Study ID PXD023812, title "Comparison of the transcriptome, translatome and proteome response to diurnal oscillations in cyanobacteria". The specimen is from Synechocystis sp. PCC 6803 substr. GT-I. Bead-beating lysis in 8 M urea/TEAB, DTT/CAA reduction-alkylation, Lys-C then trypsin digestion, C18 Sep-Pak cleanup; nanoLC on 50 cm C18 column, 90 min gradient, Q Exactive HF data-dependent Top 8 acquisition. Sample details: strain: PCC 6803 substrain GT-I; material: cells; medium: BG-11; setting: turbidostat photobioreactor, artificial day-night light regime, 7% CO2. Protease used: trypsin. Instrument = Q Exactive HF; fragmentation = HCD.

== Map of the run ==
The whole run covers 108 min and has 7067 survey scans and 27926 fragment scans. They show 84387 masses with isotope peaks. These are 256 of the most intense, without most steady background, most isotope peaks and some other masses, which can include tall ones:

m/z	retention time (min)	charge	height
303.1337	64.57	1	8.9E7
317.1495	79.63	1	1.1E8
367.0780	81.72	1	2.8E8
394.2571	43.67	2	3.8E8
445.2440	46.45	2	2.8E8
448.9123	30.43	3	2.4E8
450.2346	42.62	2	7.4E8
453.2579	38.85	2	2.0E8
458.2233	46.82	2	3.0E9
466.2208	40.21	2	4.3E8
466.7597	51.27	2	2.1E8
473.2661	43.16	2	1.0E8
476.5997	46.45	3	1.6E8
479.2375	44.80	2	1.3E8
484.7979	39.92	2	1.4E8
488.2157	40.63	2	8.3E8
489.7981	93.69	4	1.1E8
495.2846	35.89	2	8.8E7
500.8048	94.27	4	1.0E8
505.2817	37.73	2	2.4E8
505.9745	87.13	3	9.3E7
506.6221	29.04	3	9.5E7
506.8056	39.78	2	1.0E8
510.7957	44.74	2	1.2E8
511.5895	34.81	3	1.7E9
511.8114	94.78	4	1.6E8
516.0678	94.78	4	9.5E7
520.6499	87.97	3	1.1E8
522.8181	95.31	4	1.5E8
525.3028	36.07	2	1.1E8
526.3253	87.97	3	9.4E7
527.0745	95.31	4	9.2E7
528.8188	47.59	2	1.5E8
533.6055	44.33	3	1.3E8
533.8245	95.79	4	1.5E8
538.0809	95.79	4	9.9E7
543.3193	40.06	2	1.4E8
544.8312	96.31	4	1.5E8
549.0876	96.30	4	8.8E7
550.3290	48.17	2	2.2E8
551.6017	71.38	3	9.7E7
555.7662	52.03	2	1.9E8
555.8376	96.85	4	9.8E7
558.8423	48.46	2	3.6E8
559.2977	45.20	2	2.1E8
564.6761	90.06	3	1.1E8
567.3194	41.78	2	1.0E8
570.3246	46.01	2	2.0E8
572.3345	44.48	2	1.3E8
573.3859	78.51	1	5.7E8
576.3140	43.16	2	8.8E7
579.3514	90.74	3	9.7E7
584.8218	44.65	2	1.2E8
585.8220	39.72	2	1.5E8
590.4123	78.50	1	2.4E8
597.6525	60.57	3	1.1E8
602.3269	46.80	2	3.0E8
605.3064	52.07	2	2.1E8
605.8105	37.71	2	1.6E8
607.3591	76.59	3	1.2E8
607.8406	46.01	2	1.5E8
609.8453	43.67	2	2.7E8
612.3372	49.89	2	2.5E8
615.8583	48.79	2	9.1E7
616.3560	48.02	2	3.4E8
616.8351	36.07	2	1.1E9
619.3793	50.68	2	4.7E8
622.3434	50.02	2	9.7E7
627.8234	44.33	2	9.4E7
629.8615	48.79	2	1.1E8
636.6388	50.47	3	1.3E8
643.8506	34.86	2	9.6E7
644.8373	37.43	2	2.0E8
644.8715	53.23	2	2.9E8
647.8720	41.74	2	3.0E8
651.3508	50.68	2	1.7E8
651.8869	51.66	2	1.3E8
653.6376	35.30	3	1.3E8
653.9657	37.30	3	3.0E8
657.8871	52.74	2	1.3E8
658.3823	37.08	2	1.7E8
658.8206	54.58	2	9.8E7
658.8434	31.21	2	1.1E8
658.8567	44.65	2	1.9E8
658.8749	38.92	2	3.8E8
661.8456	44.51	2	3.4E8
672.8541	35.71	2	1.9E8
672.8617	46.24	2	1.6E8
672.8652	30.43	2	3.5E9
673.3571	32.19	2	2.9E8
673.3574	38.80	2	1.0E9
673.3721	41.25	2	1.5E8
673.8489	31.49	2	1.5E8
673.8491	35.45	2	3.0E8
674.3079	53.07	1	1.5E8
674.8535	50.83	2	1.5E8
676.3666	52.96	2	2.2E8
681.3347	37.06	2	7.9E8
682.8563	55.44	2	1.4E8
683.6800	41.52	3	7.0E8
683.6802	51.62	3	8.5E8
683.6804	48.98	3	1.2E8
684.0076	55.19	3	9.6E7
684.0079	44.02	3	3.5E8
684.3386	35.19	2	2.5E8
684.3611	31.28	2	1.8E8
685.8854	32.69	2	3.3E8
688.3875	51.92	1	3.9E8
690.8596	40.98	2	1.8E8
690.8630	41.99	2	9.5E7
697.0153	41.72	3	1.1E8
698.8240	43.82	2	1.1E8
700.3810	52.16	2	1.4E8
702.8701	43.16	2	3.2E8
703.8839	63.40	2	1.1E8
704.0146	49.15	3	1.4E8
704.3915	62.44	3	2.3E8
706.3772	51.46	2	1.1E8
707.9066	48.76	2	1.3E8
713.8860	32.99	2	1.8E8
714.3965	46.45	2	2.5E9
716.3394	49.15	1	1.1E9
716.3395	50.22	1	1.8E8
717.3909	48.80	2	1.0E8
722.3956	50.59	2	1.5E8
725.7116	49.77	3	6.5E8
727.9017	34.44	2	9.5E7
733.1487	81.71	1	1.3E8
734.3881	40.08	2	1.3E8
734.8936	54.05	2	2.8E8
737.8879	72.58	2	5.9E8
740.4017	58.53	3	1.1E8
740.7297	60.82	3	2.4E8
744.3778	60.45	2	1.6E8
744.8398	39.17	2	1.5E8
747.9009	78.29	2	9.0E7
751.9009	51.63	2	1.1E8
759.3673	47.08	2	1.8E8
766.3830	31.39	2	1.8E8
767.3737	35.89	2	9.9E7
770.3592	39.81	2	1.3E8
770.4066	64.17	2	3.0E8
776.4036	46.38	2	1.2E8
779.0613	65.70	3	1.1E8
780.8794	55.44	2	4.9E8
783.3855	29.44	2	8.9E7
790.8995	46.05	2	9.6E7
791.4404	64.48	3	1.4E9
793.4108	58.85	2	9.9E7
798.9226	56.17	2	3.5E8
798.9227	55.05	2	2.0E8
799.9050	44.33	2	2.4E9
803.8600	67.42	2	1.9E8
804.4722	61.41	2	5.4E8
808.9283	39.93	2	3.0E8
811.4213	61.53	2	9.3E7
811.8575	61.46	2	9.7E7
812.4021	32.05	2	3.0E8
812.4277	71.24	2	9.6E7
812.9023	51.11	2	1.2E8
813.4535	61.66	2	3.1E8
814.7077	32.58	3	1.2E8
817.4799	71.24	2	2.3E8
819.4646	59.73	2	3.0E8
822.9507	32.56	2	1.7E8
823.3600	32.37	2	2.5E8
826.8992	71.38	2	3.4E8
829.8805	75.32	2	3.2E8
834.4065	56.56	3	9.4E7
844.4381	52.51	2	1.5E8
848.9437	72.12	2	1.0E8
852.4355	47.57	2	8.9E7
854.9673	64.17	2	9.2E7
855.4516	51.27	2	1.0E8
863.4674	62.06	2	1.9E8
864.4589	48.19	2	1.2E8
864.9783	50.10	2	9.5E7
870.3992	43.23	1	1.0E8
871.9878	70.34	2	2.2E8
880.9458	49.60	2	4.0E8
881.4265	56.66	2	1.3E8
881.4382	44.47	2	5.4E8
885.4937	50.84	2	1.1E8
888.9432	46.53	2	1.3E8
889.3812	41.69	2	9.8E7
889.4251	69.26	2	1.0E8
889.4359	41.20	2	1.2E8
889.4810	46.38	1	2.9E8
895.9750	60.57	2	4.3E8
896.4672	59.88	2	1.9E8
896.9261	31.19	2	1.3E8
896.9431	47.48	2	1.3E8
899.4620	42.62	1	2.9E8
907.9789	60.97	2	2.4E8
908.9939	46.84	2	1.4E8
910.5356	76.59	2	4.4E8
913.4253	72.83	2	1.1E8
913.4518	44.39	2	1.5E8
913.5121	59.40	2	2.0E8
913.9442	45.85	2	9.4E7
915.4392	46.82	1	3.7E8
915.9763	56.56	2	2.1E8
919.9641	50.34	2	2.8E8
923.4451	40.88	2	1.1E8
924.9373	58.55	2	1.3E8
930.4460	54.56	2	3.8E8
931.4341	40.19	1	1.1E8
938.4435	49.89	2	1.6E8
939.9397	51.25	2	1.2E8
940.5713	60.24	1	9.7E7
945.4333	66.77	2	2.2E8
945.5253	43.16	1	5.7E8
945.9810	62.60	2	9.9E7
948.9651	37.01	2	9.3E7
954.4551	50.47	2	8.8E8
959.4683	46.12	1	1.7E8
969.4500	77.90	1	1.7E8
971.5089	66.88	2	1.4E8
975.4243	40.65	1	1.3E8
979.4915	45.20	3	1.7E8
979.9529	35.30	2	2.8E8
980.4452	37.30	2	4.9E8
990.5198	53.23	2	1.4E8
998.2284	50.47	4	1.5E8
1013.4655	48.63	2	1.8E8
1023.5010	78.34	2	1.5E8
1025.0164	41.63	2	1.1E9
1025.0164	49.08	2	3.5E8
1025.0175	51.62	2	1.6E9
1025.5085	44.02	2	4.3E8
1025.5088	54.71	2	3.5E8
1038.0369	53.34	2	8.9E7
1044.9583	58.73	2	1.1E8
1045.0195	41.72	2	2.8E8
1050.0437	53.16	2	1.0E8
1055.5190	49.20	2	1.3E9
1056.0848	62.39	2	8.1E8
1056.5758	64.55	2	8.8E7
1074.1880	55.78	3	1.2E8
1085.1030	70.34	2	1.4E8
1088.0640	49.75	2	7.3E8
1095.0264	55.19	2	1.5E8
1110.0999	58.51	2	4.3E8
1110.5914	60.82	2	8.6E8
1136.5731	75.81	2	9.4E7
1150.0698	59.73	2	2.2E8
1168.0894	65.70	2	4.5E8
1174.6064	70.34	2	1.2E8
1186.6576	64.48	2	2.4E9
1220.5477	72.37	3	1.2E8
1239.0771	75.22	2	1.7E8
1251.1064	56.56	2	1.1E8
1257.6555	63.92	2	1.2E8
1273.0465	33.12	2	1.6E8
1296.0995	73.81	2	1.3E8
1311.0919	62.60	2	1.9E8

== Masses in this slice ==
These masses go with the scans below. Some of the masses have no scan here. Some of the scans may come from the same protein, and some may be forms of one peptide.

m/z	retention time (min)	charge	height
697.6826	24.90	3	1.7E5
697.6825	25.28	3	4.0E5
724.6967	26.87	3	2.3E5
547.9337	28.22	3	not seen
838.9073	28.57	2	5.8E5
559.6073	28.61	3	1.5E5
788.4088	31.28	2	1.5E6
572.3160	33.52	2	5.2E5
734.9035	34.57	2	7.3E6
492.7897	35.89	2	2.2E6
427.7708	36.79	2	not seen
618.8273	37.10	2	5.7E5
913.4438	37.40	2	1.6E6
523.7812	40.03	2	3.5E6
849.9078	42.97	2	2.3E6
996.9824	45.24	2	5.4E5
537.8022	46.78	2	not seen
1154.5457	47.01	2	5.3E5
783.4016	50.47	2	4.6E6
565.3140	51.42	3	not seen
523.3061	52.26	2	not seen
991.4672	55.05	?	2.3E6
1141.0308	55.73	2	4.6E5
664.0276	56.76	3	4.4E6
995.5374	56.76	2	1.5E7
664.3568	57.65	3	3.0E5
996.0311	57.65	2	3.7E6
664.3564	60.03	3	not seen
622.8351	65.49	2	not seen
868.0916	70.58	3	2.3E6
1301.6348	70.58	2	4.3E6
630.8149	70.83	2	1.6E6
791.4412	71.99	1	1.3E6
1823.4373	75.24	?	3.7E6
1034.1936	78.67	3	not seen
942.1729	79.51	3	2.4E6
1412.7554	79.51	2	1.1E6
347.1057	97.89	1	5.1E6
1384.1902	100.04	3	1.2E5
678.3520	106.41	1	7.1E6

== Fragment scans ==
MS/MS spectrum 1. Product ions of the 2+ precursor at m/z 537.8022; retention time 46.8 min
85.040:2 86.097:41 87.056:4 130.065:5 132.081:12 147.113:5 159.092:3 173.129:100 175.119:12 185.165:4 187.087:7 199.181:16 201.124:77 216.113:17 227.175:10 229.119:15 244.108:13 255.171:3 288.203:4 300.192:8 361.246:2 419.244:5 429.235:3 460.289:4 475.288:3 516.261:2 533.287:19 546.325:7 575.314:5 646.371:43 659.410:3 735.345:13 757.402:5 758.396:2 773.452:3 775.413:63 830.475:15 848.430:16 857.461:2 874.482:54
Interpretation: SLVELNMIR [near certain]
Source protein: Iron-sulfur cluster carrier protein (mrp, P53383)
Fragment annotation:
y1 175.119
y2 288.203
y3 419.244
y4 533.287
y5 646.371
y6 775.413
y7 874.482
b2 201.124
b3 300.192
b4 429.235
y4-NH3 516.261
y6-H2O 757.402
y7-NH3 857.461
a2 173.129
int. VE 229.119
imm(L/I) 86.097
imm(N) 87.056

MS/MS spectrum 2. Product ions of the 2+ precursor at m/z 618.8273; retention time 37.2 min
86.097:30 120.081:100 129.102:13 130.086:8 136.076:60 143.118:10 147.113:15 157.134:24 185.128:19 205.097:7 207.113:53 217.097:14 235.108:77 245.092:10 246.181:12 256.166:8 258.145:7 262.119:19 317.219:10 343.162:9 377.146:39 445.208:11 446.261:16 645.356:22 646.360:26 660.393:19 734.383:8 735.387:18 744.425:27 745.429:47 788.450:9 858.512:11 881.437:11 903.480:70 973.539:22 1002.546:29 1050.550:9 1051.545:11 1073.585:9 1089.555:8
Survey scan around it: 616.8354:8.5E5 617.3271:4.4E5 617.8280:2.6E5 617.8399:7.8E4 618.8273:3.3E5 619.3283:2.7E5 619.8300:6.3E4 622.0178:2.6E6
Interpretation: YAVN(+0.98)QTLAEVK [near certain]
Source protein: Slr0376 protein (slr0376, Q55590)
Fragment annotation:
y1 147.113
y2 246.181
y4 446.261
y6 660.393
y7 788.450
y8 903.480
y9 1002.546
y10 1073.585
b2 235.108
y1-H2O 129.102
y1-NH3 130.086
b2-H2O 217.097
a2 207.113
int. LA-CO 157.134
int. LA 185.128
int. VN(+0.98)Q 343.162
imm(L/I) 86.097
imm(Y) 136.076

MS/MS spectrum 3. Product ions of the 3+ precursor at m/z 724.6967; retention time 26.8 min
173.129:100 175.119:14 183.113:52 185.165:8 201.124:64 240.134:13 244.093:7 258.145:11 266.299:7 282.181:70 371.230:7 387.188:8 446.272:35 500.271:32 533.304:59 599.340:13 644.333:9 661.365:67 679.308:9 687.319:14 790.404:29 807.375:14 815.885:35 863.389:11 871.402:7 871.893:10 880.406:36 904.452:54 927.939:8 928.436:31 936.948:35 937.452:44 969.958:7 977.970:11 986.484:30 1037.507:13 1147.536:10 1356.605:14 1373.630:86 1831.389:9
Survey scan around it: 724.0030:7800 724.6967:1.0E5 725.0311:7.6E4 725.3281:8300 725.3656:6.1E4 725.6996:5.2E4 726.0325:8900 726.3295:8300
Interpretation: VTVLEKEPENENEQSGTLR [near certain]
Source protein: CRISPR type III-associated protein domain-containing protein (sll7085, Q6ZEB3)
Fragment annotation:
y1 175.119
y4 446.272
y5 533.304
y6 661.365
y7 790.404
y8 904.452
y10 1147.536
y12 1373.630
y12²⁺ 687.319
y14²⁺ 815.885
y15²⁺ 880.406
y16²⁺ 936.948
y17²⁺ 986.484
b2 201.124
y6-NH3 644.333
y12-NH3 1356.605
y14-NH3²⁺ 807.375
y15-H2O²⁺ 871.402
y15-NH3²⁺ 871.893
y16-H2O²⁺ 927.939
y16-NH3²⁺ 928.436
y17-NH3²⁺ 977.970
b2-H2O 183.113
b3-H2O 282.181
a2 173.129
int. EK-H2O 240.134
int. EN 244.093
int. EK 258.145
int. LEK 371.230
int. EKE 387.188
int. LEKE 500.271
y16²⁺ iso1 937.452

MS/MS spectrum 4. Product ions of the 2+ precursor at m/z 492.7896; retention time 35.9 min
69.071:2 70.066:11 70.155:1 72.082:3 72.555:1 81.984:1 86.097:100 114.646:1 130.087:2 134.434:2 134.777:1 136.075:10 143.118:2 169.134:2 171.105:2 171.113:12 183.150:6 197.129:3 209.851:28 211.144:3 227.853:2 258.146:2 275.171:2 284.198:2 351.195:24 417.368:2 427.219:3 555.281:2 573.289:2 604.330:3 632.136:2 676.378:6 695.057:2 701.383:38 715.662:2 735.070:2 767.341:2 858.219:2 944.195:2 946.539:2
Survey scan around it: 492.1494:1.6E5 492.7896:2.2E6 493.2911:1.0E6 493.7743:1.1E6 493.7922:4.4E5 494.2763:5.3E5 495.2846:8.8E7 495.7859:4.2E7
Interpretation: LGIPLSEQK [very likely]
Source protein: Iron-sulfur cluster assembly SufBD family protein slr0074 (slr0074, Q55790)
Fragment annotation:
y2 275.171
y5 604.330
y6 701.383
y6²⁺ 351.195
b2 171.113
b3 284.198
y1-NH3 130.087
y2-NH3 258.146
a2 143.118
int. IP-CO 183.150
int. IP 211.144
int. PLSE 427.219
int. PLSEQ 555.281
imm(P) 70.066
imm(L/I) 86.097

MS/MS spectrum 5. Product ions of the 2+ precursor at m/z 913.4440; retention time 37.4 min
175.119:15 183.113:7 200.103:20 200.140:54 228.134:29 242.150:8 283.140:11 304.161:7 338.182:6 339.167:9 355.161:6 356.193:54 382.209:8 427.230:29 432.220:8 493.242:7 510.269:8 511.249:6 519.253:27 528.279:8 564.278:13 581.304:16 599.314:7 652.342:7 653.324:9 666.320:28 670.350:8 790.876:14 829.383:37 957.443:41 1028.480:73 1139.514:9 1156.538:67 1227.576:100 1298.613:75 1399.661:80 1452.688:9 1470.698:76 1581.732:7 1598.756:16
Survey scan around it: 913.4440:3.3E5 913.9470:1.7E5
Interpretation: NLQATAAQAQYFSQER [near certain]
Source protein: Slr0250 protein (slr0250, P72709)
Fragment annotation:
y1 175.119
y2 304.161
y3 432.220
y4 519.253
y5 666.320
y6 829.383
y7 957.443
y8 1028.480
y9 1156.538
y10 1227.576
y11 1298.613
y12 1399.661
y13 1470.698
y14 1598.756
b2 228.134
b3 356.193
b4 427.230
b5 528.279
b6 599.314
b7 670.350
y9-NH3 1139.514
y13-H2O 1452.688
y14-NH3 1581.732
y14-H2O²⁺ 790.876
b3-H2O 338.182
b3-NH3 339.167
b5-H2O 510.269
b5-NH3 511.249
b6-H2O 581.304
b7-H2O 652.342
b7-NH3 653.324
a2 200.140
int. QA 200.103
int. LQ 242.150

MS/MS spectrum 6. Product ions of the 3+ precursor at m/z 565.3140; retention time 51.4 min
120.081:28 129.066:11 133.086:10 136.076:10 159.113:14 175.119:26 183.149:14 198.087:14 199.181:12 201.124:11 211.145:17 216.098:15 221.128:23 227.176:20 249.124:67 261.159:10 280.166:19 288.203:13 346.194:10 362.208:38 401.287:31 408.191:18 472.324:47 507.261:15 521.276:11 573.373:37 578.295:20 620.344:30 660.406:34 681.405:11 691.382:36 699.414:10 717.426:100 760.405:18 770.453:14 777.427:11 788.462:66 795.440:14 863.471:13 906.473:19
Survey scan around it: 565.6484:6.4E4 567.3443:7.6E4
Interpretation: LPFYVASQAGSTALIR [near certain]
Source protein: Slr0929 protein (slr0929, Q55501)
Fragment annotation:
y1 175.119
y2 288.203
y3 401.287
y4 472.324
y5 573.373
y6 660.406
y7 717.426
y8 788.462
b2 211.145
b4 521.276
b5 620.344
b6 691.382
b8 906.473
y7-H2O 699.414
y8-H2O 770.453
b7-H2O 760.405
a2 183.149
int. AG 129.066
int. SQ-H2O 198.087
int. LI-CO 199.181
int. SQ 216.098
int. LI 227.176
int. PFY 408.191
int. PFYV 507.261
int. PFYVA 578.295
imm(F) 120.081
imm(Y) 136.076

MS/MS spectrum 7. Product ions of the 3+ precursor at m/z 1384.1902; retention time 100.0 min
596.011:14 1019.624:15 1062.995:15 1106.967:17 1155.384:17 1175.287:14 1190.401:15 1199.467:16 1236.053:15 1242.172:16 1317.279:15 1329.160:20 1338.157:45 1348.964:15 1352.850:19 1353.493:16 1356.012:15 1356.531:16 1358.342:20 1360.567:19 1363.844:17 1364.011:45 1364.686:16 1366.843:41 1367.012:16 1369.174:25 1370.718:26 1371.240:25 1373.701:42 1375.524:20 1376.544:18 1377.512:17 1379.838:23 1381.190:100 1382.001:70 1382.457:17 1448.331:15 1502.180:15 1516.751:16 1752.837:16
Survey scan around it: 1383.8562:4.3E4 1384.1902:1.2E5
Interpretation: unidentified

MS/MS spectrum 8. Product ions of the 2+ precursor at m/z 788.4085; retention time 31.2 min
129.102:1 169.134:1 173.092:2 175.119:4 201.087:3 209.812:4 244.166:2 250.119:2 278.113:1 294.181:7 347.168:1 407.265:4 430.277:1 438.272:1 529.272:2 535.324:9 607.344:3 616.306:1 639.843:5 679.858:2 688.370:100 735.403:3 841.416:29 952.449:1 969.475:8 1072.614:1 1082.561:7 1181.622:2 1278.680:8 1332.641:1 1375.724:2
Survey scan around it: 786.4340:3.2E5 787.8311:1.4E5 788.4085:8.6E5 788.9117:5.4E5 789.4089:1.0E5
Interpretation: AEPPVLQPQSPQER [near certain]
Source protein: Acetyl-coenzyme A carboxylase carboxyl transferase subunit beta (accD, Q57417)
Fragment annotation:
y1 175.119
y4 529.272
y5 616.306
y7 841.416
y8 969.475
y9 1082.561
y10 1181.622
y11 1278.680
y11²⁺ 639.843
y12 1375.724
y12²⁺ 688.370
b2 201.087
b6 607.344
b7 735.403
y8-NH3 952.449
y12-NH3²⁺ 679.858
a2 173.092
int. PPV 294.181
int. PPVL 407.265
int. PVLQ 438.272
int. PPVLQ 535.324

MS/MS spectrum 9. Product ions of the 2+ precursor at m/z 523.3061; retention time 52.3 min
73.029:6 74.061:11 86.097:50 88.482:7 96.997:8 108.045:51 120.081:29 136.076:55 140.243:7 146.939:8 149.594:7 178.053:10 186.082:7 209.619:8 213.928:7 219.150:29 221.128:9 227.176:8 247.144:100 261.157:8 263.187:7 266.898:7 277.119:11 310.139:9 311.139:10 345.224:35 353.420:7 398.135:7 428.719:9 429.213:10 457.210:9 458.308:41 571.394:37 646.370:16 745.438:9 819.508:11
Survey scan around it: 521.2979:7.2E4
Interpretation: EPTFLIGLR [near certain]
Source protein: CRISPR type III-associated protein domain-containing protein (sll7085, Q6ZEB3)
Fragment annotation:
y3 345.224
y4 458.308
y5 571.394
y7 819.508
b3-H2O 310.139
b4-H2O 457.210
imm(T) 74.061
imm(L/I) 86.097
imm(F) 120.081

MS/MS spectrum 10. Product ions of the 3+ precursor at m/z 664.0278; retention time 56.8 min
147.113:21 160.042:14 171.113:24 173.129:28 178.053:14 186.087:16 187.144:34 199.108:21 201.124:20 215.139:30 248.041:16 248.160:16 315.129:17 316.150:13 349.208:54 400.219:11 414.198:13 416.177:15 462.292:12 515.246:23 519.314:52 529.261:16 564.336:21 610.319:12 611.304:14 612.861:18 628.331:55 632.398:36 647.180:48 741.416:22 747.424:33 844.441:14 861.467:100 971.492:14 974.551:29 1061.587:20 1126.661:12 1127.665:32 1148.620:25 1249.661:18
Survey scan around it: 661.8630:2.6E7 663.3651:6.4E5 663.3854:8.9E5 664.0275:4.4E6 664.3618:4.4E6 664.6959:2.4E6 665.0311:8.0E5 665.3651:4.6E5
Interpretation: ITNAEVLTSSLNDLGITTK [near certain]
Source protein: Slr0376 protein (slr0376, Q55590)
Fragment annotation:
y1 147.113
y2 248.160
y3 349.208
y4 462.292
y5 519.314
y6 632.398
y7 747.424
y8 861.467
y9 974.551
y10 1061.587
y11 1148.620
y12 1249.661
b2 215.139
b4 400.219
b5 529.261
b6 628.331
b7 741.416
y8-NH3 844.441
b6-H2O 610.319
b6-NH3 611.304
a2 187.144
int. LG 171.113
int. SL-CO 173.129
int. NA 186.087
int. SL 201.124
int. NAE 315.129
int. NAEV 414.198
int. TNAE 416.177

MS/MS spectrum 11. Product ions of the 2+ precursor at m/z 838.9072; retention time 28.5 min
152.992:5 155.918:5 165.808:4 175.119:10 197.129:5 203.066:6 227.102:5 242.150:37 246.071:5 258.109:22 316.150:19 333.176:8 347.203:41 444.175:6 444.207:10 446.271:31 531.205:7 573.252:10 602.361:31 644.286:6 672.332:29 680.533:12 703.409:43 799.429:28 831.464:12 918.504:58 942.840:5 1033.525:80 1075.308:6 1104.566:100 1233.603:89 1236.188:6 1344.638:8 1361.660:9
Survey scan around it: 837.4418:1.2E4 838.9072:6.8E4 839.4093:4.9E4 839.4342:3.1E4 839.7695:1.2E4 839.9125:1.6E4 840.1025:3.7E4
Interpretation: SDIQEAN(+0.98)SQTGVVTAR [near certain]
Source protein: Slr0250 protein (slr0250, P72709)
Fragment annotation:
y1 175.119
y3 347.203
y4 446.271
y6 602.361
y7 703.409
y8 831.464
y9 918.504
y10 1033.525
y11 1104.566
y12 1233.603
y13 1361.660
b2 203.066
b3 316.150
b4 444.207
b5 573.252
b6 644.286
y13-NH3 1344.638
y13-H2O²⁺ 672.332
int. IQ 242.150
int. QE 258.109
int. QEAN(+0.98) 444.175

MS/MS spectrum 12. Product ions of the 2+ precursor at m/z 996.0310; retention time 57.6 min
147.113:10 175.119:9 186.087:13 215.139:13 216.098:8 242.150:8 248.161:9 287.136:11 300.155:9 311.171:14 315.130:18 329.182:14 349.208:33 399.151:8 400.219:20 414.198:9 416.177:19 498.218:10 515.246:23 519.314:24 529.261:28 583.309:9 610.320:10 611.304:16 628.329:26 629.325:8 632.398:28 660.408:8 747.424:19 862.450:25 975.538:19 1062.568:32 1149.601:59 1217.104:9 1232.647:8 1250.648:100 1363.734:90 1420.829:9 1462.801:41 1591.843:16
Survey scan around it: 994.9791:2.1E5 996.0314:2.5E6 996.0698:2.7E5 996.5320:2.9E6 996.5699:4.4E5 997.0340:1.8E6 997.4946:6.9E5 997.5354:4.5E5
Against scan 10, this peptide measures about 0.99 Da heavier. Recurring here: that scan's b5, b6, y1, y2, y3, y5, y6 and y7. Shifted by that mass: that scan's y8 to 862.450, y9 to 975.538, y10 to 1062.568, y11 to 1149.601, y12 to 1250.648.
Interpretation: ITNAEVLTSSLN(+0.98)DLGITTK [near certain]
Source protein: Slr0376 protein (slr0376, Q55590)
Fragment annotation:
y1 147.113
y2 248.161
y3 349.208
y5 519.314
y6 632.398
y7 747.424
y8 862.450
y9 975.538
y10 1062.568
y11 1149.601
y12 1250.648
y13 1363.734
y14 1462.801
y15 1591.843
b2 215.139
b3 329.182
b4 400.219
b5 529.261
b6 628.329
y12-H2O 1232.647
b3-H2O 311.171
b6-H2O 610.320
b6-NH3 611.304
int. NA 186.087
int. TN 216.098
int. TNA 287.136
int. AEV 300.155
int. NAE 315.130
int. NAEV 414.198
int. TNAE 416.177

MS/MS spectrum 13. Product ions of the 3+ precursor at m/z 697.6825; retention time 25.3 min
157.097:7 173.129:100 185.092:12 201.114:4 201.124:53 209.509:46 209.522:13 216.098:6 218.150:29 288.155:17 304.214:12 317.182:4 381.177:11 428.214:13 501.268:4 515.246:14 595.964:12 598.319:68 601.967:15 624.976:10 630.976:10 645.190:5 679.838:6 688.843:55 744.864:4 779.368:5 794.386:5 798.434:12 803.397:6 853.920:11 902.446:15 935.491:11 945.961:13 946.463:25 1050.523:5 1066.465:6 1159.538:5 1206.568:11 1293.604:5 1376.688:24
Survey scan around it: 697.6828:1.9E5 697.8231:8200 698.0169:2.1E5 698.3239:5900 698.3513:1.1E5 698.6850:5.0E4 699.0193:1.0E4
Interpretation: TVSPTTQPQTN(+0.98)HSLPPADAK [very likely]
Source protein: Oxygen-dependent coproporphyrinogen-III oxidase (hemF, P72848)
Fragment annotation:
y2 218.150
y5 501.268
y6 598.319
y8 798.434
y9 935.491
y10 1050.523
y13 1376.688
y13²⁺ 688.843
y15²⁺ 803.397
y16²⁺ 853.920
y17²⁺ 902.446
y17³⁺ 601.967
y18²⁺ 945.961
y18³⁺ 630.976
b2 201.124
b3 288.155
b12 1293.604
y13-H2O²⁺ 679.838
y15-H2O²⁺ 794.386
a2 173.129
int. SP-CO 157.097
int. SP 185.092
int. PPAD 381.177
int. PTTQ 428.214
y18²⁺ iso1 946.463

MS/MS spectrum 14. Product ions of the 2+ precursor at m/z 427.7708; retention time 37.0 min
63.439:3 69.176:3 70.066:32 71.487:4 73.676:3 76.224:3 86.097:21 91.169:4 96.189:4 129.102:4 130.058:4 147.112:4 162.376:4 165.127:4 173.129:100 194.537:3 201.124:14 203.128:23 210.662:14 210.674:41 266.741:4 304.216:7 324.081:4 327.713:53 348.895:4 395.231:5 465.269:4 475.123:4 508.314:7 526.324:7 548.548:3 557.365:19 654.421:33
Interpretation: SLPPSILK [very likely]
Source protein: Oxygen-dependent coproporphyrinogen-III oxidase (hemF, P72848)
Fragment annotation:
y1 147.112
y5 557.365
y6 654.421
y6²⁺ 327.713
b2 201.124
b4 395.231
y1-H2O 129.102
a2 173.129
int. PPSIL 508.314
imm(P) 70.066
imm(L/I) 86.097

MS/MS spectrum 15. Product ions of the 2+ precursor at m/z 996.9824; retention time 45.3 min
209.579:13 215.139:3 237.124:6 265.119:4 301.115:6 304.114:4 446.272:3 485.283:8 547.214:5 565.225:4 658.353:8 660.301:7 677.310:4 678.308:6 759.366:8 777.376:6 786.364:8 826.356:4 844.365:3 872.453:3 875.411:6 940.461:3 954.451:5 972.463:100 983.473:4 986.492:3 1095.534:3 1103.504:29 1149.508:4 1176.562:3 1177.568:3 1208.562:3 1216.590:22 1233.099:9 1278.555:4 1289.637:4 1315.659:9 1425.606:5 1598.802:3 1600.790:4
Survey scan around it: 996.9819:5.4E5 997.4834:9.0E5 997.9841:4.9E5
Interpretation: TYQGDLVIMPPTGGETGEK [near certain]
Source protein: Sll0740 protein (sll0740, Q55992)
Fragment annotation:
y7 677.310
y9 875.411
y10 972.463
y11 1103.504
y12 1216.590
y13 1315.659
y16 1600.790
b2 265.119
b5 565.225
b6 678.308
b7 777.376
y10-H2O 954.451
b5-H2O 547.214
b6-H2O 660.301
b7-H2O 759.366
b8-H2O 872.453
a2 237.124
int. QGD 301.115

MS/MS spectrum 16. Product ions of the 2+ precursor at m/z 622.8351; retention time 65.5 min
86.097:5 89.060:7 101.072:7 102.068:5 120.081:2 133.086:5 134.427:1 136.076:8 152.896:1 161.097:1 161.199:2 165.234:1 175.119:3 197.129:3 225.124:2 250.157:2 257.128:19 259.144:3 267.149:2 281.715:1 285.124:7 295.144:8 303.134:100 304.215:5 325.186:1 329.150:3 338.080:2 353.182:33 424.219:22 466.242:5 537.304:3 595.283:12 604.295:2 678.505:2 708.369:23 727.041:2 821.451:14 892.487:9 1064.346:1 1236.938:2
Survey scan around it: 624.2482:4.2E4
Interpretation: (-17.03)-QIQALLEQYR [near certain]
Source protein: Slr0731 protein (slr0731, P72675)
Fragment annotation:
y1 175.119
y3 466.242
y4 595.283
y5 708.369
y6 821.451
y7 892.487
b2 225.124
b3 353.182
b4 424.219
b5 537.304
a2 197.129
a3 325.186
imm(L/I) 86.097
imm(Q) 101.072
imm(Y) 136.076

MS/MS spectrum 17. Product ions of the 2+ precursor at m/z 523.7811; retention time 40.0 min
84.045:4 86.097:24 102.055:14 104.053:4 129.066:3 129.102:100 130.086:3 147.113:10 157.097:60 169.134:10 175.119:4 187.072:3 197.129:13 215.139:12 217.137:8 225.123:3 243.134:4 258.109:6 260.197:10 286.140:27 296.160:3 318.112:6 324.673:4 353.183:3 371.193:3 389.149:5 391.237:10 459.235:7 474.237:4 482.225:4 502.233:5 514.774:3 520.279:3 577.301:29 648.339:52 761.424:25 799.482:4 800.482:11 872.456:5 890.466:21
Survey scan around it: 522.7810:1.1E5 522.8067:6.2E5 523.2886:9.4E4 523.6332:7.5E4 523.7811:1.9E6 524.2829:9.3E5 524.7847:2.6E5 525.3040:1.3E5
Interpretation: GVEIAGEMLK [near certain]
Source protein: Long-chain acyl-[acyl-carrier-protein] reductase (sll0209, Q55687)
Fragment annotation:
y1 147.113
y2 260.197
y3 391.237
y4 520.279
y5 577.301
y6 648.339
y6²⁺ 324.673
y7 761.424
y8 890.466
b2 157.097
b3 286.140
y1-NH3 130.086
y8-H2O 872.456
a2 129.102
p-H2O²⁺ 514.774
int. AG 129.066
int. GE 187.072
int. EI-CO 215.139
int. EI-H2O 225.123
int. EI 243.134
int. AGE 258.109
int. GEM 318.112
int. EIAG 371.193
int. AGEM 389.149
imm(E-H2O) 84.045
imm(L/I) 86.097
imm(E) 102.055
imm(M) 104.053

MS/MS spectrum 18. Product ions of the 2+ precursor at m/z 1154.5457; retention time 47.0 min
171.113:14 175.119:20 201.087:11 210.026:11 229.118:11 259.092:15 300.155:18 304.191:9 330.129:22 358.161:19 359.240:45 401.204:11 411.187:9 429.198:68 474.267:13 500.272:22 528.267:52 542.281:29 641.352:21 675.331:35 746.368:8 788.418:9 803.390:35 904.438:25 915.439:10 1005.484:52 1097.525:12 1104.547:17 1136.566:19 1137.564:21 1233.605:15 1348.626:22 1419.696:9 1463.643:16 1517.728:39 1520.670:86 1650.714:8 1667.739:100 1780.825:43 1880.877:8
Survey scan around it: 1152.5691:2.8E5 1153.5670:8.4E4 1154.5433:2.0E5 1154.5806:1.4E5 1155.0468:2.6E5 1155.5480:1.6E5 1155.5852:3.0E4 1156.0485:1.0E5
Interpretation: VAEEVIFGDDEVTTGAGNDIEK [near certain]
Source protein: ATP-dependent zinc metalloprotease FtsH 1 (ftsH1, P73179)
Fragment annotation:
y6 675.331
y7 746.368
y8 803.390
y9 904.438
y10 1005.484
y11 1104.547
y12 1233.605
y13 1348.626
y14 1463.643
y15 1520.670
y16 1667.739
y17 1780.825
b2 171.113
b3 300.155
b4 429.198
b5 528.267
b6 641.352
b7 788.418
y16-NH3 1650.714
b4-H2O 411.187
a4 401.204
a5 500.272
int. AE 201.087
int. EV 229.118
int. EE 259.092
int. AEE 330.129
int. EEV 358.161

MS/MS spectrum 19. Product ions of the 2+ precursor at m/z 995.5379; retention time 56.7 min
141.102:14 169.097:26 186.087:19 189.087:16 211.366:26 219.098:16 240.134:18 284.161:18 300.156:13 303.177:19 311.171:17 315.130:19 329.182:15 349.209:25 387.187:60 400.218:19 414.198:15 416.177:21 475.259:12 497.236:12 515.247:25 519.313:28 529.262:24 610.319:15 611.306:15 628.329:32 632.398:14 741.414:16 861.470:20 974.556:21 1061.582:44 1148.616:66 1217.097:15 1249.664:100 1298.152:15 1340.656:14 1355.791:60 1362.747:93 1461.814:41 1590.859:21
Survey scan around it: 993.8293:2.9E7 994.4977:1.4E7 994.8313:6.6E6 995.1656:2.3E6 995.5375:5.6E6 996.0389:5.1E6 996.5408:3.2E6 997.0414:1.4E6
Same neutral mass as scan 10, in a different charge state and at about the same time. Recurring here: scan 10's y3, y5, y6, y8, y9, y10, y11 and y12.
Interpretation: ITNAEVLTSSLNDLGITTK [near certain]
Source protein: Slr0376 protein (slr0376, Q55590)
Fragment annotation:
y3 349.209
y5 519.313
y6 632.398
y8 861.470
y9 974.556
y10 1061.582
y11 1148.616
y12 1249.664
y13 1362.747
y14 1461.814
y15 1590.859
b3 329.182
b4 400.218
b5 529.262
b6 628.329
b7 741.414
b3-H2O 311.171
b6-H2O 610.319
b6-NH3 611.306
int. NA 186.087
int. TS 189.087
int. AEV 300.156
int. NAE 315.130
int. NAEV 414.198
int. TNAE 416.177

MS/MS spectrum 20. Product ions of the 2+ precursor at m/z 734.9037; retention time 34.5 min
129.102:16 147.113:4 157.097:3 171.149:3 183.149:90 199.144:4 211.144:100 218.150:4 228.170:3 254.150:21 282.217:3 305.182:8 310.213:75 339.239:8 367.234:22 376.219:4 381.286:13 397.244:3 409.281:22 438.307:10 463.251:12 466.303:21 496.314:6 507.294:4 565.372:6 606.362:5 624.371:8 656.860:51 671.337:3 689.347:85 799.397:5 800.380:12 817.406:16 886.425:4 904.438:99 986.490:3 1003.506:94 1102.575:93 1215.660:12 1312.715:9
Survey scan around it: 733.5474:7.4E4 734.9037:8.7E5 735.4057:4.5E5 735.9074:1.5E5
Interpretation: GVPIVVSQPESASAK [near certain]
Source protein: Iron-sulfur cluster carrier protein (mrp, P53383)
Fragment annotation:
y1 147.113
y2 218.150
y3 305.182
y4 376.219
y5 463.251
y7 689.347
y8 817.406
y9 904.438
y10 1003.506
y11 1102.575
y12 1215.660
y13 1312.715
y13²⁺ 656.860
b2 157.097
b3 254.150
b4 367.234
b5 466.303
b6 565.372
y7-H2O 671.337
y8-H2O 799.397
y8-NH3 800.380
y9-H2O 886.425
a2 129.102
a4 339.239
a5 438.307
int. VV-CO 171.149
int. PI-CO 183.149
int. VV 199.144
int. PI 211.144
int. VPI 310.213
int. VPIV 409.281
int. PIVVS 496.314
int. PIVVSQ 624.371

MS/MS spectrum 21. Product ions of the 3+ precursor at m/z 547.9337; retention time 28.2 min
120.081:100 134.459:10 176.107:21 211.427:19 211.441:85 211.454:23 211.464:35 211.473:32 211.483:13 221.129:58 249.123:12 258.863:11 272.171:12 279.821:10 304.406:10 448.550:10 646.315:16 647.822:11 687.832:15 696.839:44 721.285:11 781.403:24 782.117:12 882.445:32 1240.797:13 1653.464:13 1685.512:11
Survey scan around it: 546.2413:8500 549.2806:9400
Interpretation: FTTGNTHTAYVIC(+57.02)R via the M+1 peak [very likely]
Source protein: Long-chain acyl-[acyl-carrier-protein] reductase (sll0209, Q55687)
Fragment annotation:
y6 781.403
y7 882.445
y11²⁺ 646.315
y12²⁺ 696.839
b2 249.123
y12-H2O²⁺ 687.832
a2 221.129
imm(F) 120.081

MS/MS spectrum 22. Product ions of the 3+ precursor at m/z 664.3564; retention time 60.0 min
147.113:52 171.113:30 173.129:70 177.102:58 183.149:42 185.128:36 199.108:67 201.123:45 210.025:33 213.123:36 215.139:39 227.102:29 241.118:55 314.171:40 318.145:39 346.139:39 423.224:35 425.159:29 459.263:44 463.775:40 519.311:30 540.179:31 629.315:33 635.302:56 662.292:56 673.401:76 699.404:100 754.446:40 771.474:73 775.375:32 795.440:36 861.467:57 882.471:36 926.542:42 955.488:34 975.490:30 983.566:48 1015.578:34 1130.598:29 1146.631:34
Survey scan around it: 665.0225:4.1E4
The same neutral mass as scan 12, at another charge, but 2 min later. A modification may sit on another residue here, which would move the fragments between the two sites. Shared peaks include scan 12's b2, y1 and y5.
Interpretation: ITN(+0.98)AEVLTSSLNDLGITTK [likely]
Source protein: Slr0376 protein (slr0376, Q55590), if the peptide is right
Fragment annotation:
y1 147.113
y5 519.311
y8 861.467
b2 215.139
b6 629.315
b11 1130.598

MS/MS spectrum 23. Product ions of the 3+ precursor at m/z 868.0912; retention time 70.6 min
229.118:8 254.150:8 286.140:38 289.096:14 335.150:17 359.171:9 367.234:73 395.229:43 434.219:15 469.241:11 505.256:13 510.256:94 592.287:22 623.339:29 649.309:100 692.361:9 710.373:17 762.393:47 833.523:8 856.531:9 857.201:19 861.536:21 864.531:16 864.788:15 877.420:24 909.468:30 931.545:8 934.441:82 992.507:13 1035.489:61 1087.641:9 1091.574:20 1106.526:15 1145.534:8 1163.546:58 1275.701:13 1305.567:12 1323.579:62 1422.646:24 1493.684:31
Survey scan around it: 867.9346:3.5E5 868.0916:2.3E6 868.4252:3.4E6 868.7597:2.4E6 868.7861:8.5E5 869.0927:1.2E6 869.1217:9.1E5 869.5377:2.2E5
Interpretation: (-17.03)-QLGIDLSQATVAVC(+57.02)GATGDIGSAVC(+57.02)R [near certain]
Source protein: Long-chain acyl-[acyl-carrier-protein] reductase (sll0209, Q55687)
Fragment annotation:
y2 335.150
y3 434.219
y4 505.256
y5 592.287
y6 649.309
y7 762.393
y8 877.420
y9 934.441
y10 1035.489
y11 1106.526
y12 1163.546
y13 1323.579
y14 1422.646
y15 1493.684
b4 395.229
b5 510.256
b6 623.339
b7 710.373
b9 909.468
y12-H2O 1145.534
y13-H2O 1305.567
b7-H2O 692.361
b10-H2O 992.507
b11-H2O 1091.574
a3 254.150
a4 367.234
int. ID 229.118
int. GID 286.140
int. C(+57.02)GA 289.096
Further peaks fit a co-eluting peptide: TAWVFPGQGSQAVGMGVDLLSTAIAK, charge 3, m/z 868.79; its peaks: b3 359.171, y9 931.545, y11 1087.641, y13 1275.701

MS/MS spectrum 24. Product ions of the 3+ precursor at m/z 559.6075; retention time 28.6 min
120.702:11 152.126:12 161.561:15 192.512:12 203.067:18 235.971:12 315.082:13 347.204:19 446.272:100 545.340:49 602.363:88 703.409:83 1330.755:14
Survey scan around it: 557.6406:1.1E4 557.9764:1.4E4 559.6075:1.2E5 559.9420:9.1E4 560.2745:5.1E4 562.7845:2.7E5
The same neutral mass as scan 11, at another charge and at about the same time. Shared peaks include that scan's b2, y3, y4, y6 and y7.
Interpretation: SDIQEAN(+0.98)SQTGVVTAR [toss-up]; alternatively SDIQ(+0.98)EANSQTGVVTAR [long shot]; alternatively SDIQEANSQ(+0.98)TGVVTAR [long shot]
Source protein: Slr0250 protein (slr0250, P72709)
Fragment annotation for the first candidate:
y3 347.204
y4 446.272
y5 545.340
y6 602.363
y7 703.409
b2 203.067

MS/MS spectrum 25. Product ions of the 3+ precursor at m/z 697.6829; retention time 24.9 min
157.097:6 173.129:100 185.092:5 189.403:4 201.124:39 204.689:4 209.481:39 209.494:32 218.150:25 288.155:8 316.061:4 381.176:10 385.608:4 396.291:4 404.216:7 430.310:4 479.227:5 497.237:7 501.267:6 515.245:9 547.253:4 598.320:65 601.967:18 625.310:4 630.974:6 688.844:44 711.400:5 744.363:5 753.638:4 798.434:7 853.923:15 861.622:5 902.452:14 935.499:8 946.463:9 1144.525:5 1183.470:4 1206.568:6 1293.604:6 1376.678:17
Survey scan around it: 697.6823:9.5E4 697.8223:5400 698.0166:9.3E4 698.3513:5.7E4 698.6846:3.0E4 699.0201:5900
Same precursor as scan 13 and at about the same time. Recurring here: that scan's y8, y9, y13, y13²⁺, y16²⁺, y17²⁺, y17³⁺ and y18³⁺.
Interpretation: TVSPTTQPQTN(+0.98)HSLPPADAK [very likely]; alternatively TVSPTTQPQ(+0.98)TNHSLPPADAK [long shot]
The peaks do not settle the modification site.
Source protein: Oxygen-dependent coproporphyrinogen-III oxidase (hemF, P72848)
Fragment annotation for the first candidate:
y2 218.150
y4 404.216
y5 501.267
y6 598.320
y7 711.400
y8 798.434
y9 935.499
y13 1376.678
y13²⁺ 688.844
y16²⁺ 853.923
y17²⁺ 902.452
y17³⁺ 601.967
y18³⁺ 630.974
b2 201.124
b3 288.155
b12 1293.604
y14-NH3²⁺ 744.363
a2 173.129
int. SP-CO 157.097
int. SP 185.092
int. PPAD 381.176

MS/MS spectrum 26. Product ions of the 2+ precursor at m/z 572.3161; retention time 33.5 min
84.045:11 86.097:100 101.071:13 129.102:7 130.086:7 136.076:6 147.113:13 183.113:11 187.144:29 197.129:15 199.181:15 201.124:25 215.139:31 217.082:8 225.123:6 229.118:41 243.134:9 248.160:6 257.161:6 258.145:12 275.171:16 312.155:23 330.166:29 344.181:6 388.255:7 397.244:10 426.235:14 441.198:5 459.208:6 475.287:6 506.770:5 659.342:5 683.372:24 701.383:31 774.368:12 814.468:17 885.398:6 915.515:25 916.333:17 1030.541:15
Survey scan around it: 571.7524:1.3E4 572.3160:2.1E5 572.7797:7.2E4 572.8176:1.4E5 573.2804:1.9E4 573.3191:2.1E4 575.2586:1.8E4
Interpretation: LDTLEPSIQK [near certain]
Source protein: Uncharacterized protein (ssl5113, Q6ZEL7)
Fragment annotation:
y1 147.113
y2 275.171
y3 388.255
y4 475.287
y6 701.383
y7 814.468
y8 915.515
y9 1030.541
b2 229.118
b3 330.166
y1-H2O 129.102
y1-NH3 130.086
y2-H2O 257.161
y2-NH3 258.145
y6-H2O 683.372
y9-H2O²⁺ 506.770
b3-H2O 312.155
a2 201.124
int. TL-CO 187.144
int. TL-H2O 197.129
int. TL 215.139
int. DT 217.082
int. LE-H2O 225.123
int. LE 243.134
int. TLE 344.181
int. PSIQ 426.235
int. DTLE 459.208
imm(E-H2O) 84.045
imm(L/I) 86.097
imm(Q) 101.071

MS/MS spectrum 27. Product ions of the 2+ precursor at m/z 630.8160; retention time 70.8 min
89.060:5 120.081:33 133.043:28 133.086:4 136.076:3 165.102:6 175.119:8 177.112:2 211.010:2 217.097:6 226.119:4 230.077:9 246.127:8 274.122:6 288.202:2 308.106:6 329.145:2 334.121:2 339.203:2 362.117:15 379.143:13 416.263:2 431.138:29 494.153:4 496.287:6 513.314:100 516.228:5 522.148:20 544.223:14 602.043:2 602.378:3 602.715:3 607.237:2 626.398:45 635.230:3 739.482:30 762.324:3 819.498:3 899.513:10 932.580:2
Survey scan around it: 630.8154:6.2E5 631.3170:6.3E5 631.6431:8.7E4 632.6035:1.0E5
Interpretation: C(+39.99)AFC(+57.02)IIPQLR [likely]
Source protein: Ribosomal protein uS12 methylthiotransferase RimO (rimO, Q55803), if the peptide is right
Fragment annotation:
y1 175.119
y2 288.202
y3 416.263
y4 513.314
y5 626.398
y6 739.482
y7 899.513
b3 362.117
b4 522.148
b5 635.230
y4-NH3 496.287
a3 334.121
a4 494.153
a5 607.237
int. PQ 226.119
int. C(+57.02)I-CO 246.127
int. C(+57.02)I 274.122
int. FC(+57.02) 308.106
int. IPQ 339.203
int. AFC(+57.02) 379.143
imm(F) 120.081
imm(C(cam)) 133.043

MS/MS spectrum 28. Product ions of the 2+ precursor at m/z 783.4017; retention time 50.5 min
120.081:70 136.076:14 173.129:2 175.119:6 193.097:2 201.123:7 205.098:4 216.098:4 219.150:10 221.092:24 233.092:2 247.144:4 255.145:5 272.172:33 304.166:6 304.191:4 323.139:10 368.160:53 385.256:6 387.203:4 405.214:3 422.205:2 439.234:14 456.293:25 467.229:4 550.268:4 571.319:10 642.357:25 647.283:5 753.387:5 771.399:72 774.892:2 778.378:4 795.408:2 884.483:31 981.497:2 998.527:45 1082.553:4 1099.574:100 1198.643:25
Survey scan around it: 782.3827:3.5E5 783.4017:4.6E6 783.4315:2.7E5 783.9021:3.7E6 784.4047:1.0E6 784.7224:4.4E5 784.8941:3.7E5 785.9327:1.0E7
Interpretation: YGFVTNIEADAIPR [near certain]
Source protein: Iron-sulfur cluster assembly SufBD family protein slr0074 (slr0074, Q55790)
Fragment annotation:
y1 175.119
y2 272.172
y3 385.256
y4 456.293
y5 571.319
y6 642.357
y7 771.399
y8 884.483
y9 998.527
y10 1099.574
y11 1198.643
b2 221.092
b3 368.160
b4 467.229
b7 795.408
y2-NH3 255.145
y7-H2O 753.387
y9-NH3 981.497
y10-NH3 1082.553
b5-H2O 550.268
b7-NH3 778.378
a2 193.097
a4 439.234
p-NH3²⁺ 774.892
int. VT-CO 173.129
int. VT 201.123
int. GF 205.098
int. TN 216.098
int. FV-CO 219.150
int. FV 247.144
int. GFV 304.166
int. GFVT 405.214
imm(F) 120.081
imm(Y) 136.076

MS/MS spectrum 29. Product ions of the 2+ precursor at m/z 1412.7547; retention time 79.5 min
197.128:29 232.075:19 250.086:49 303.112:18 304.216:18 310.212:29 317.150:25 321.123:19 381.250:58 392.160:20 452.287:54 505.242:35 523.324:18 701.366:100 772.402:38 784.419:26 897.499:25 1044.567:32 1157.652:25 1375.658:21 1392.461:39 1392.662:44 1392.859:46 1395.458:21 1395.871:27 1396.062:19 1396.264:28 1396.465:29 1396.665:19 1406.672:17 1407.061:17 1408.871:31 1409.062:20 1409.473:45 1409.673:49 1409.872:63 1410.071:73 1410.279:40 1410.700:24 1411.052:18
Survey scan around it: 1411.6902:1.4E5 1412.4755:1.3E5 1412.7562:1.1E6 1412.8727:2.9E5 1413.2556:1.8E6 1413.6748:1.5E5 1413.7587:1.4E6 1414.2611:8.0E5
Interpretation: VLQSGDLALFLGAGNLNQQIAPVLAAC(+57.02)A [very likely]
Source protein: UDP-N-acetylmuramate--L-alanine ligase (murC, P74528)
Fragment annotation:
y2 250.086
y3 321.123
y4 392.160
y5 505.242
y7 701.366
y8 772.402
b8 784.419
b9 897.499
b10 1044.567
b11 1157.652
y2-H2O 232.075
y3-H2O 303.112
int. PVL 310.212
int. IAPV 381.250
int. PVLAA 452.287

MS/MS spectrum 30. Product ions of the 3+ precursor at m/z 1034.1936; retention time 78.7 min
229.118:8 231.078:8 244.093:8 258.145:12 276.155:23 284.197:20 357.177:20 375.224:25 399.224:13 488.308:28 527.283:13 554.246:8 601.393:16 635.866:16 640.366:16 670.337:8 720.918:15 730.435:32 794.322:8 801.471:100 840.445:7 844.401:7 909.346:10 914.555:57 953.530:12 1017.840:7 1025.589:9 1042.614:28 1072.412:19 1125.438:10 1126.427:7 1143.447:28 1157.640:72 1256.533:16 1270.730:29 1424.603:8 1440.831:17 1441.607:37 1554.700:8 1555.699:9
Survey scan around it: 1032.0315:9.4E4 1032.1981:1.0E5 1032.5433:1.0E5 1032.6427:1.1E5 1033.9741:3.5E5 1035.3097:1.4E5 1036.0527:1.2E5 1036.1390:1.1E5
Interpretation: no reliable match

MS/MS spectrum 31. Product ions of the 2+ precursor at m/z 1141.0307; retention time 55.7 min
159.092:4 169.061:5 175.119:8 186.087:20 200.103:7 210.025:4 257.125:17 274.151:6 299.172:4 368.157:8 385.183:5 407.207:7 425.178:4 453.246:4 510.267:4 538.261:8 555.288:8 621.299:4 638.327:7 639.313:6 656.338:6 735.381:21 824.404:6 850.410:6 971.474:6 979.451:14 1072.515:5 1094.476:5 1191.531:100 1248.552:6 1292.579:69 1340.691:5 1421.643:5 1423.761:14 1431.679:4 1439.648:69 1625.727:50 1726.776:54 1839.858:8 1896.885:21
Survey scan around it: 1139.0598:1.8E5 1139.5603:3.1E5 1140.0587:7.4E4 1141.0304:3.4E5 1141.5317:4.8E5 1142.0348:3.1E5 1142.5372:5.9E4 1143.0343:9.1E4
Interpretation: GQAQGLTWFTPDEDQSLMTR [near certain]
Source protein: ATP-dependent zinc metalloprotease FtsH 1 (ftsH1, P73179)
Fragment annotation:
y1 175.119
y3 407.207
y6 735.381
y7 850.410
y8 979.451
y9 1094.476
y10 1191.531
y11 1292.579
y12 1439.648
y13 1625.727
y14 1726.776
y15 1839.858
y16 1896.885
b2 186.087
b3 257.125
b4 385.183
b6 555.288
b7 656.338
y12-H2O 1421.643
b2-NH3 169.061
b4-NH3 368.157
b5-NH3 425.178
b6-NH3 538.261
b7-H2O 638.327
b7-NH3 639.313
b8-H2O 824.404
b9-H2O 971.474
b10-H2O 1072.515
int. QA 200.103
int. QGL 299.172
imm(W) 159.092

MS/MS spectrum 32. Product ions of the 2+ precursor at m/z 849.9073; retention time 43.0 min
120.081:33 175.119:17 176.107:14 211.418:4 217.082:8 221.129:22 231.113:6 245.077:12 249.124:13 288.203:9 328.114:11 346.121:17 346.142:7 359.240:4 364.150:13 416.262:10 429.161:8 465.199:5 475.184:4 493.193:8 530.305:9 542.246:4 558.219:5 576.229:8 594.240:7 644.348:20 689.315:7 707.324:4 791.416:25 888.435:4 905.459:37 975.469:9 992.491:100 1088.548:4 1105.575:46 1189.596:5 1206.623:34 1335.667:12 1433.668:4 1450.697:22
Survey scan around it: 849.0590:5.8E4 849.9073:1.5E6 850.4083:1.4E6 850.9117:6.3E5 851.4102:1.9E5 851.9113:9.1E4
Interpretation: FTDETLSNFNNQLR [near certain]
Source protein: Protein FLAP1 homolog A (flpA, P74433)
Fragment annotation:
y1 175.119
y2 288.203
y3 416.262
y4 530.305
y5 644.348
y6 791.416
y7 905.459
y8 992.491
y9 1105.575
y10 1206.623
y11 1335.667
y12 1450.697
b2 249.124
b3 364.150
b4 493.193
b5 594.240
b6 707.324
y7-NH3 888.435
y8-NH3 975.469
y9-NH3 1088.548
y10-NH3 1189.596
y12-NH3 1433.668
b2-H2O 231.113
b3-H2O 346.142
b4-H2O 475.184
b5-H2O 576.229
b6-H2O 689.315
a2 221.129
a4 465.199
int. TD 217.082
int. DE 245.077
imm(F) 120.081

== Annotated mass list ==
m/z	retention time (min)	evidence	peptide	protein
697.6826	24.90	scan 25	TVSPTTQPQTN(+0.98)HSLPPADAK (site uncertain)	hemF
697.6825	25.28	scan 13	TVSPTTQPQTN(+0.98)HSLPPADAK	hemF
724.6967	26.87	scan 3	VTVLEKEPENENEQSGTLR	CRISPR type III-associated protein domain-containing protein (Q6ZEB3)
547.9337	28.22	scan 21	FTTGNTHTAYVIC(+57.02)R via the M+1 peak	sll0209
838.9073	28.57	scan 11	SDIQEAN(+0.98)SQTGVVTAR	Slr0250 protein (P72709)
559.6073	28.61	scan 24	SDIQEAN(+0.98)SQTGVVTAR (uncertain)	Slr0250 protein (P72709)
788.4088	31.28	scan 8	AEPPVLQPQSPQER	accD
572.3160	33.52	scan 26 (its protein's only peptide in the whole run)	LDTLEPSIQK	Uncharacterized protein (Q6ZEL7) (rests on one peptide)
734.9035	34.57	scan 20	GVPIVVSQPESASAK	mrp
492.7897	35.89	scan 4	LGIPLSEQK	slr0074
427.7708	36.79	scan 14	SLPPSILK	hemF
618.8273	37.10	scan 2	YAVN(+0.98)QTLAEVK	Slr0376 protein (Q55590)
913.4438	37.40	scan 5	NLQATAAQAQYFSQER	Slr0250 protein (P72709)
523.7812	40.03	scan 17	GVEIAGEMLK	sll0209
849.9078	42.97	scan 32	FTDETLSNFNNQLR	flpA
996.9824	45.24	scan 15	TYQGDLVIMPPTGGETGEK	Sll0740 protein (Q55992)
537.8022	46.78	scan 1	SLVELNMIR	mrp
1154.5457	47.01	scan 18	VAEEVIFGDDEVTTGAGNDIEK	ftsH1
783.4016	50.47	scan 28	YGFVTNIEADAIPR	slr0074
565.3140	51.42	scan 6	LPFYVASQAGSTALIR	Slr0929 protein (Q55501)
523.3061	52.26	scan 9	EPTFLIGLR	CRISPR type III-associated protein domain-containing protein (Q6ZEB3)
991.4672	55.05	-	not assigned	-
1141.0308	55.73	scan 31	GQAQGLTWFTPDEDQSLMTR	ftsH1
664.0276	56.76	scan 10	ITNAEVLTSSLNDLGITTK	Slr0376 protein (Q55590)
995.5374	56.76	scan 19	ITNAEVLTSSLNDLGITTK	Slr0376 protein (Q55590)
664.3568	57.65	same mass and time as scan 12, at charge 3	ITNAEVLTSSLN(+0.98)DLGITTK	Slr0376 protein (Q55590)
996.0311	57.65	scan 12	ITNAEVLTSSLN(+0.98)DLGITTK	Slr0376 protein (Q55590)
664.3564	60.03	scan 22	ITN(+0.98)AEVLTSSLNDLGITTK (uncertain)	Slr0376 protein (Q55590), if the peptide is right
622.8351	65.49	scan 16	(-17.03)-QIQALLEQYR	Slr0731 protein (P72675)
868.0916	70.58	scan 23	(-17.03)-QLGIDLSQATVAVC(+57.02)GATGDIGSAVC(+57.02)R	sll0209
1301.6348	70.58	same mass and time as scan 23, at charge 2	(-17.03)-QLGIDLSQATVAVC(+57.02)GATGDIGSAVC(+57.02)R	sll0209
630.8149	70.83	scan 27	C(+39.99)AFC(+57.02)IIPQLR (uncertain)	rimO, if the peptide is right
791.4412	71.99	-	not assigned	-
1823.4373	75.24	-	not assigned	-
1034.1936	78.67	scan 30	not assigned	-
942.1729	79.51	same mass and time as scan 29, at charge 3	VLQSGDLALFLGAGNLNQQIAPVLAAC(+57.02)A	murC
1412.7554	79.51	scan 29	VLQSGDLALFLGAGNLNQQIAPVLAAC(+57.02)A	murC
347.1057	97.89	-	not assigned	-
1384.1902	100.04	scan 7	not assigned	-
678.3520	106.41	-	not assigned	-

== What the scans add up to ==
- Scans 1 and 20: 2 peptides of Iron-sulfur cluster carrier protein (mrp, P53383). These scans cover residues 22-30 and 320-334 of its 353 residues.
- Scans 2, 10, 12 and 19: 2 peptides of Slr0376 protein (slr0376, Q55590). These scans cover residues 11-29 and 92-102 of its 116 residues. Scan 22 may belong here too.
- Scans 3 and 9: 2 peptides of CRISPR type III-associated protein domain-containing protein (sll7085, Q6ZEB3). These scans cover residues 179-187 and 323-341 of its 576 residues.
- Scans 4 and 28: 2 peptides of Iron-sulfur cluster assembly SufBD family protein slr0074 (slr0074, Q55790). These scans cover residues 16-29 and 111-119 of its 480 residues.
- Scans 5, 11 and 24: 2 peptides of Slr0250 protein (slr0250, P72709). These scans cover residues 60-75 and 86-101 of its 178 residues.
- Scans 13, 14 and 25: 2 peptides of Oxygen-dependent coproporphyrinogen-III oxidase (hemF, P72848). These scans cover residues 2-21 and 86-93 of its 340 residues.
- Scans 17, 21 and 23: 3 peptides of Long-chain acyl-[acyl-carrier-protein] reductase (sll0209, Q55687). These scans cover residues 127-140, 148-173 and 228-237 of its 340 residues.
- Scans 18 and 31: 2 peptides of ATP-dependent zinc metalloprotease FtsH 1 (ftsH1, P73179). These scans cover residues 498-517 and 532-553 of its 665 residues.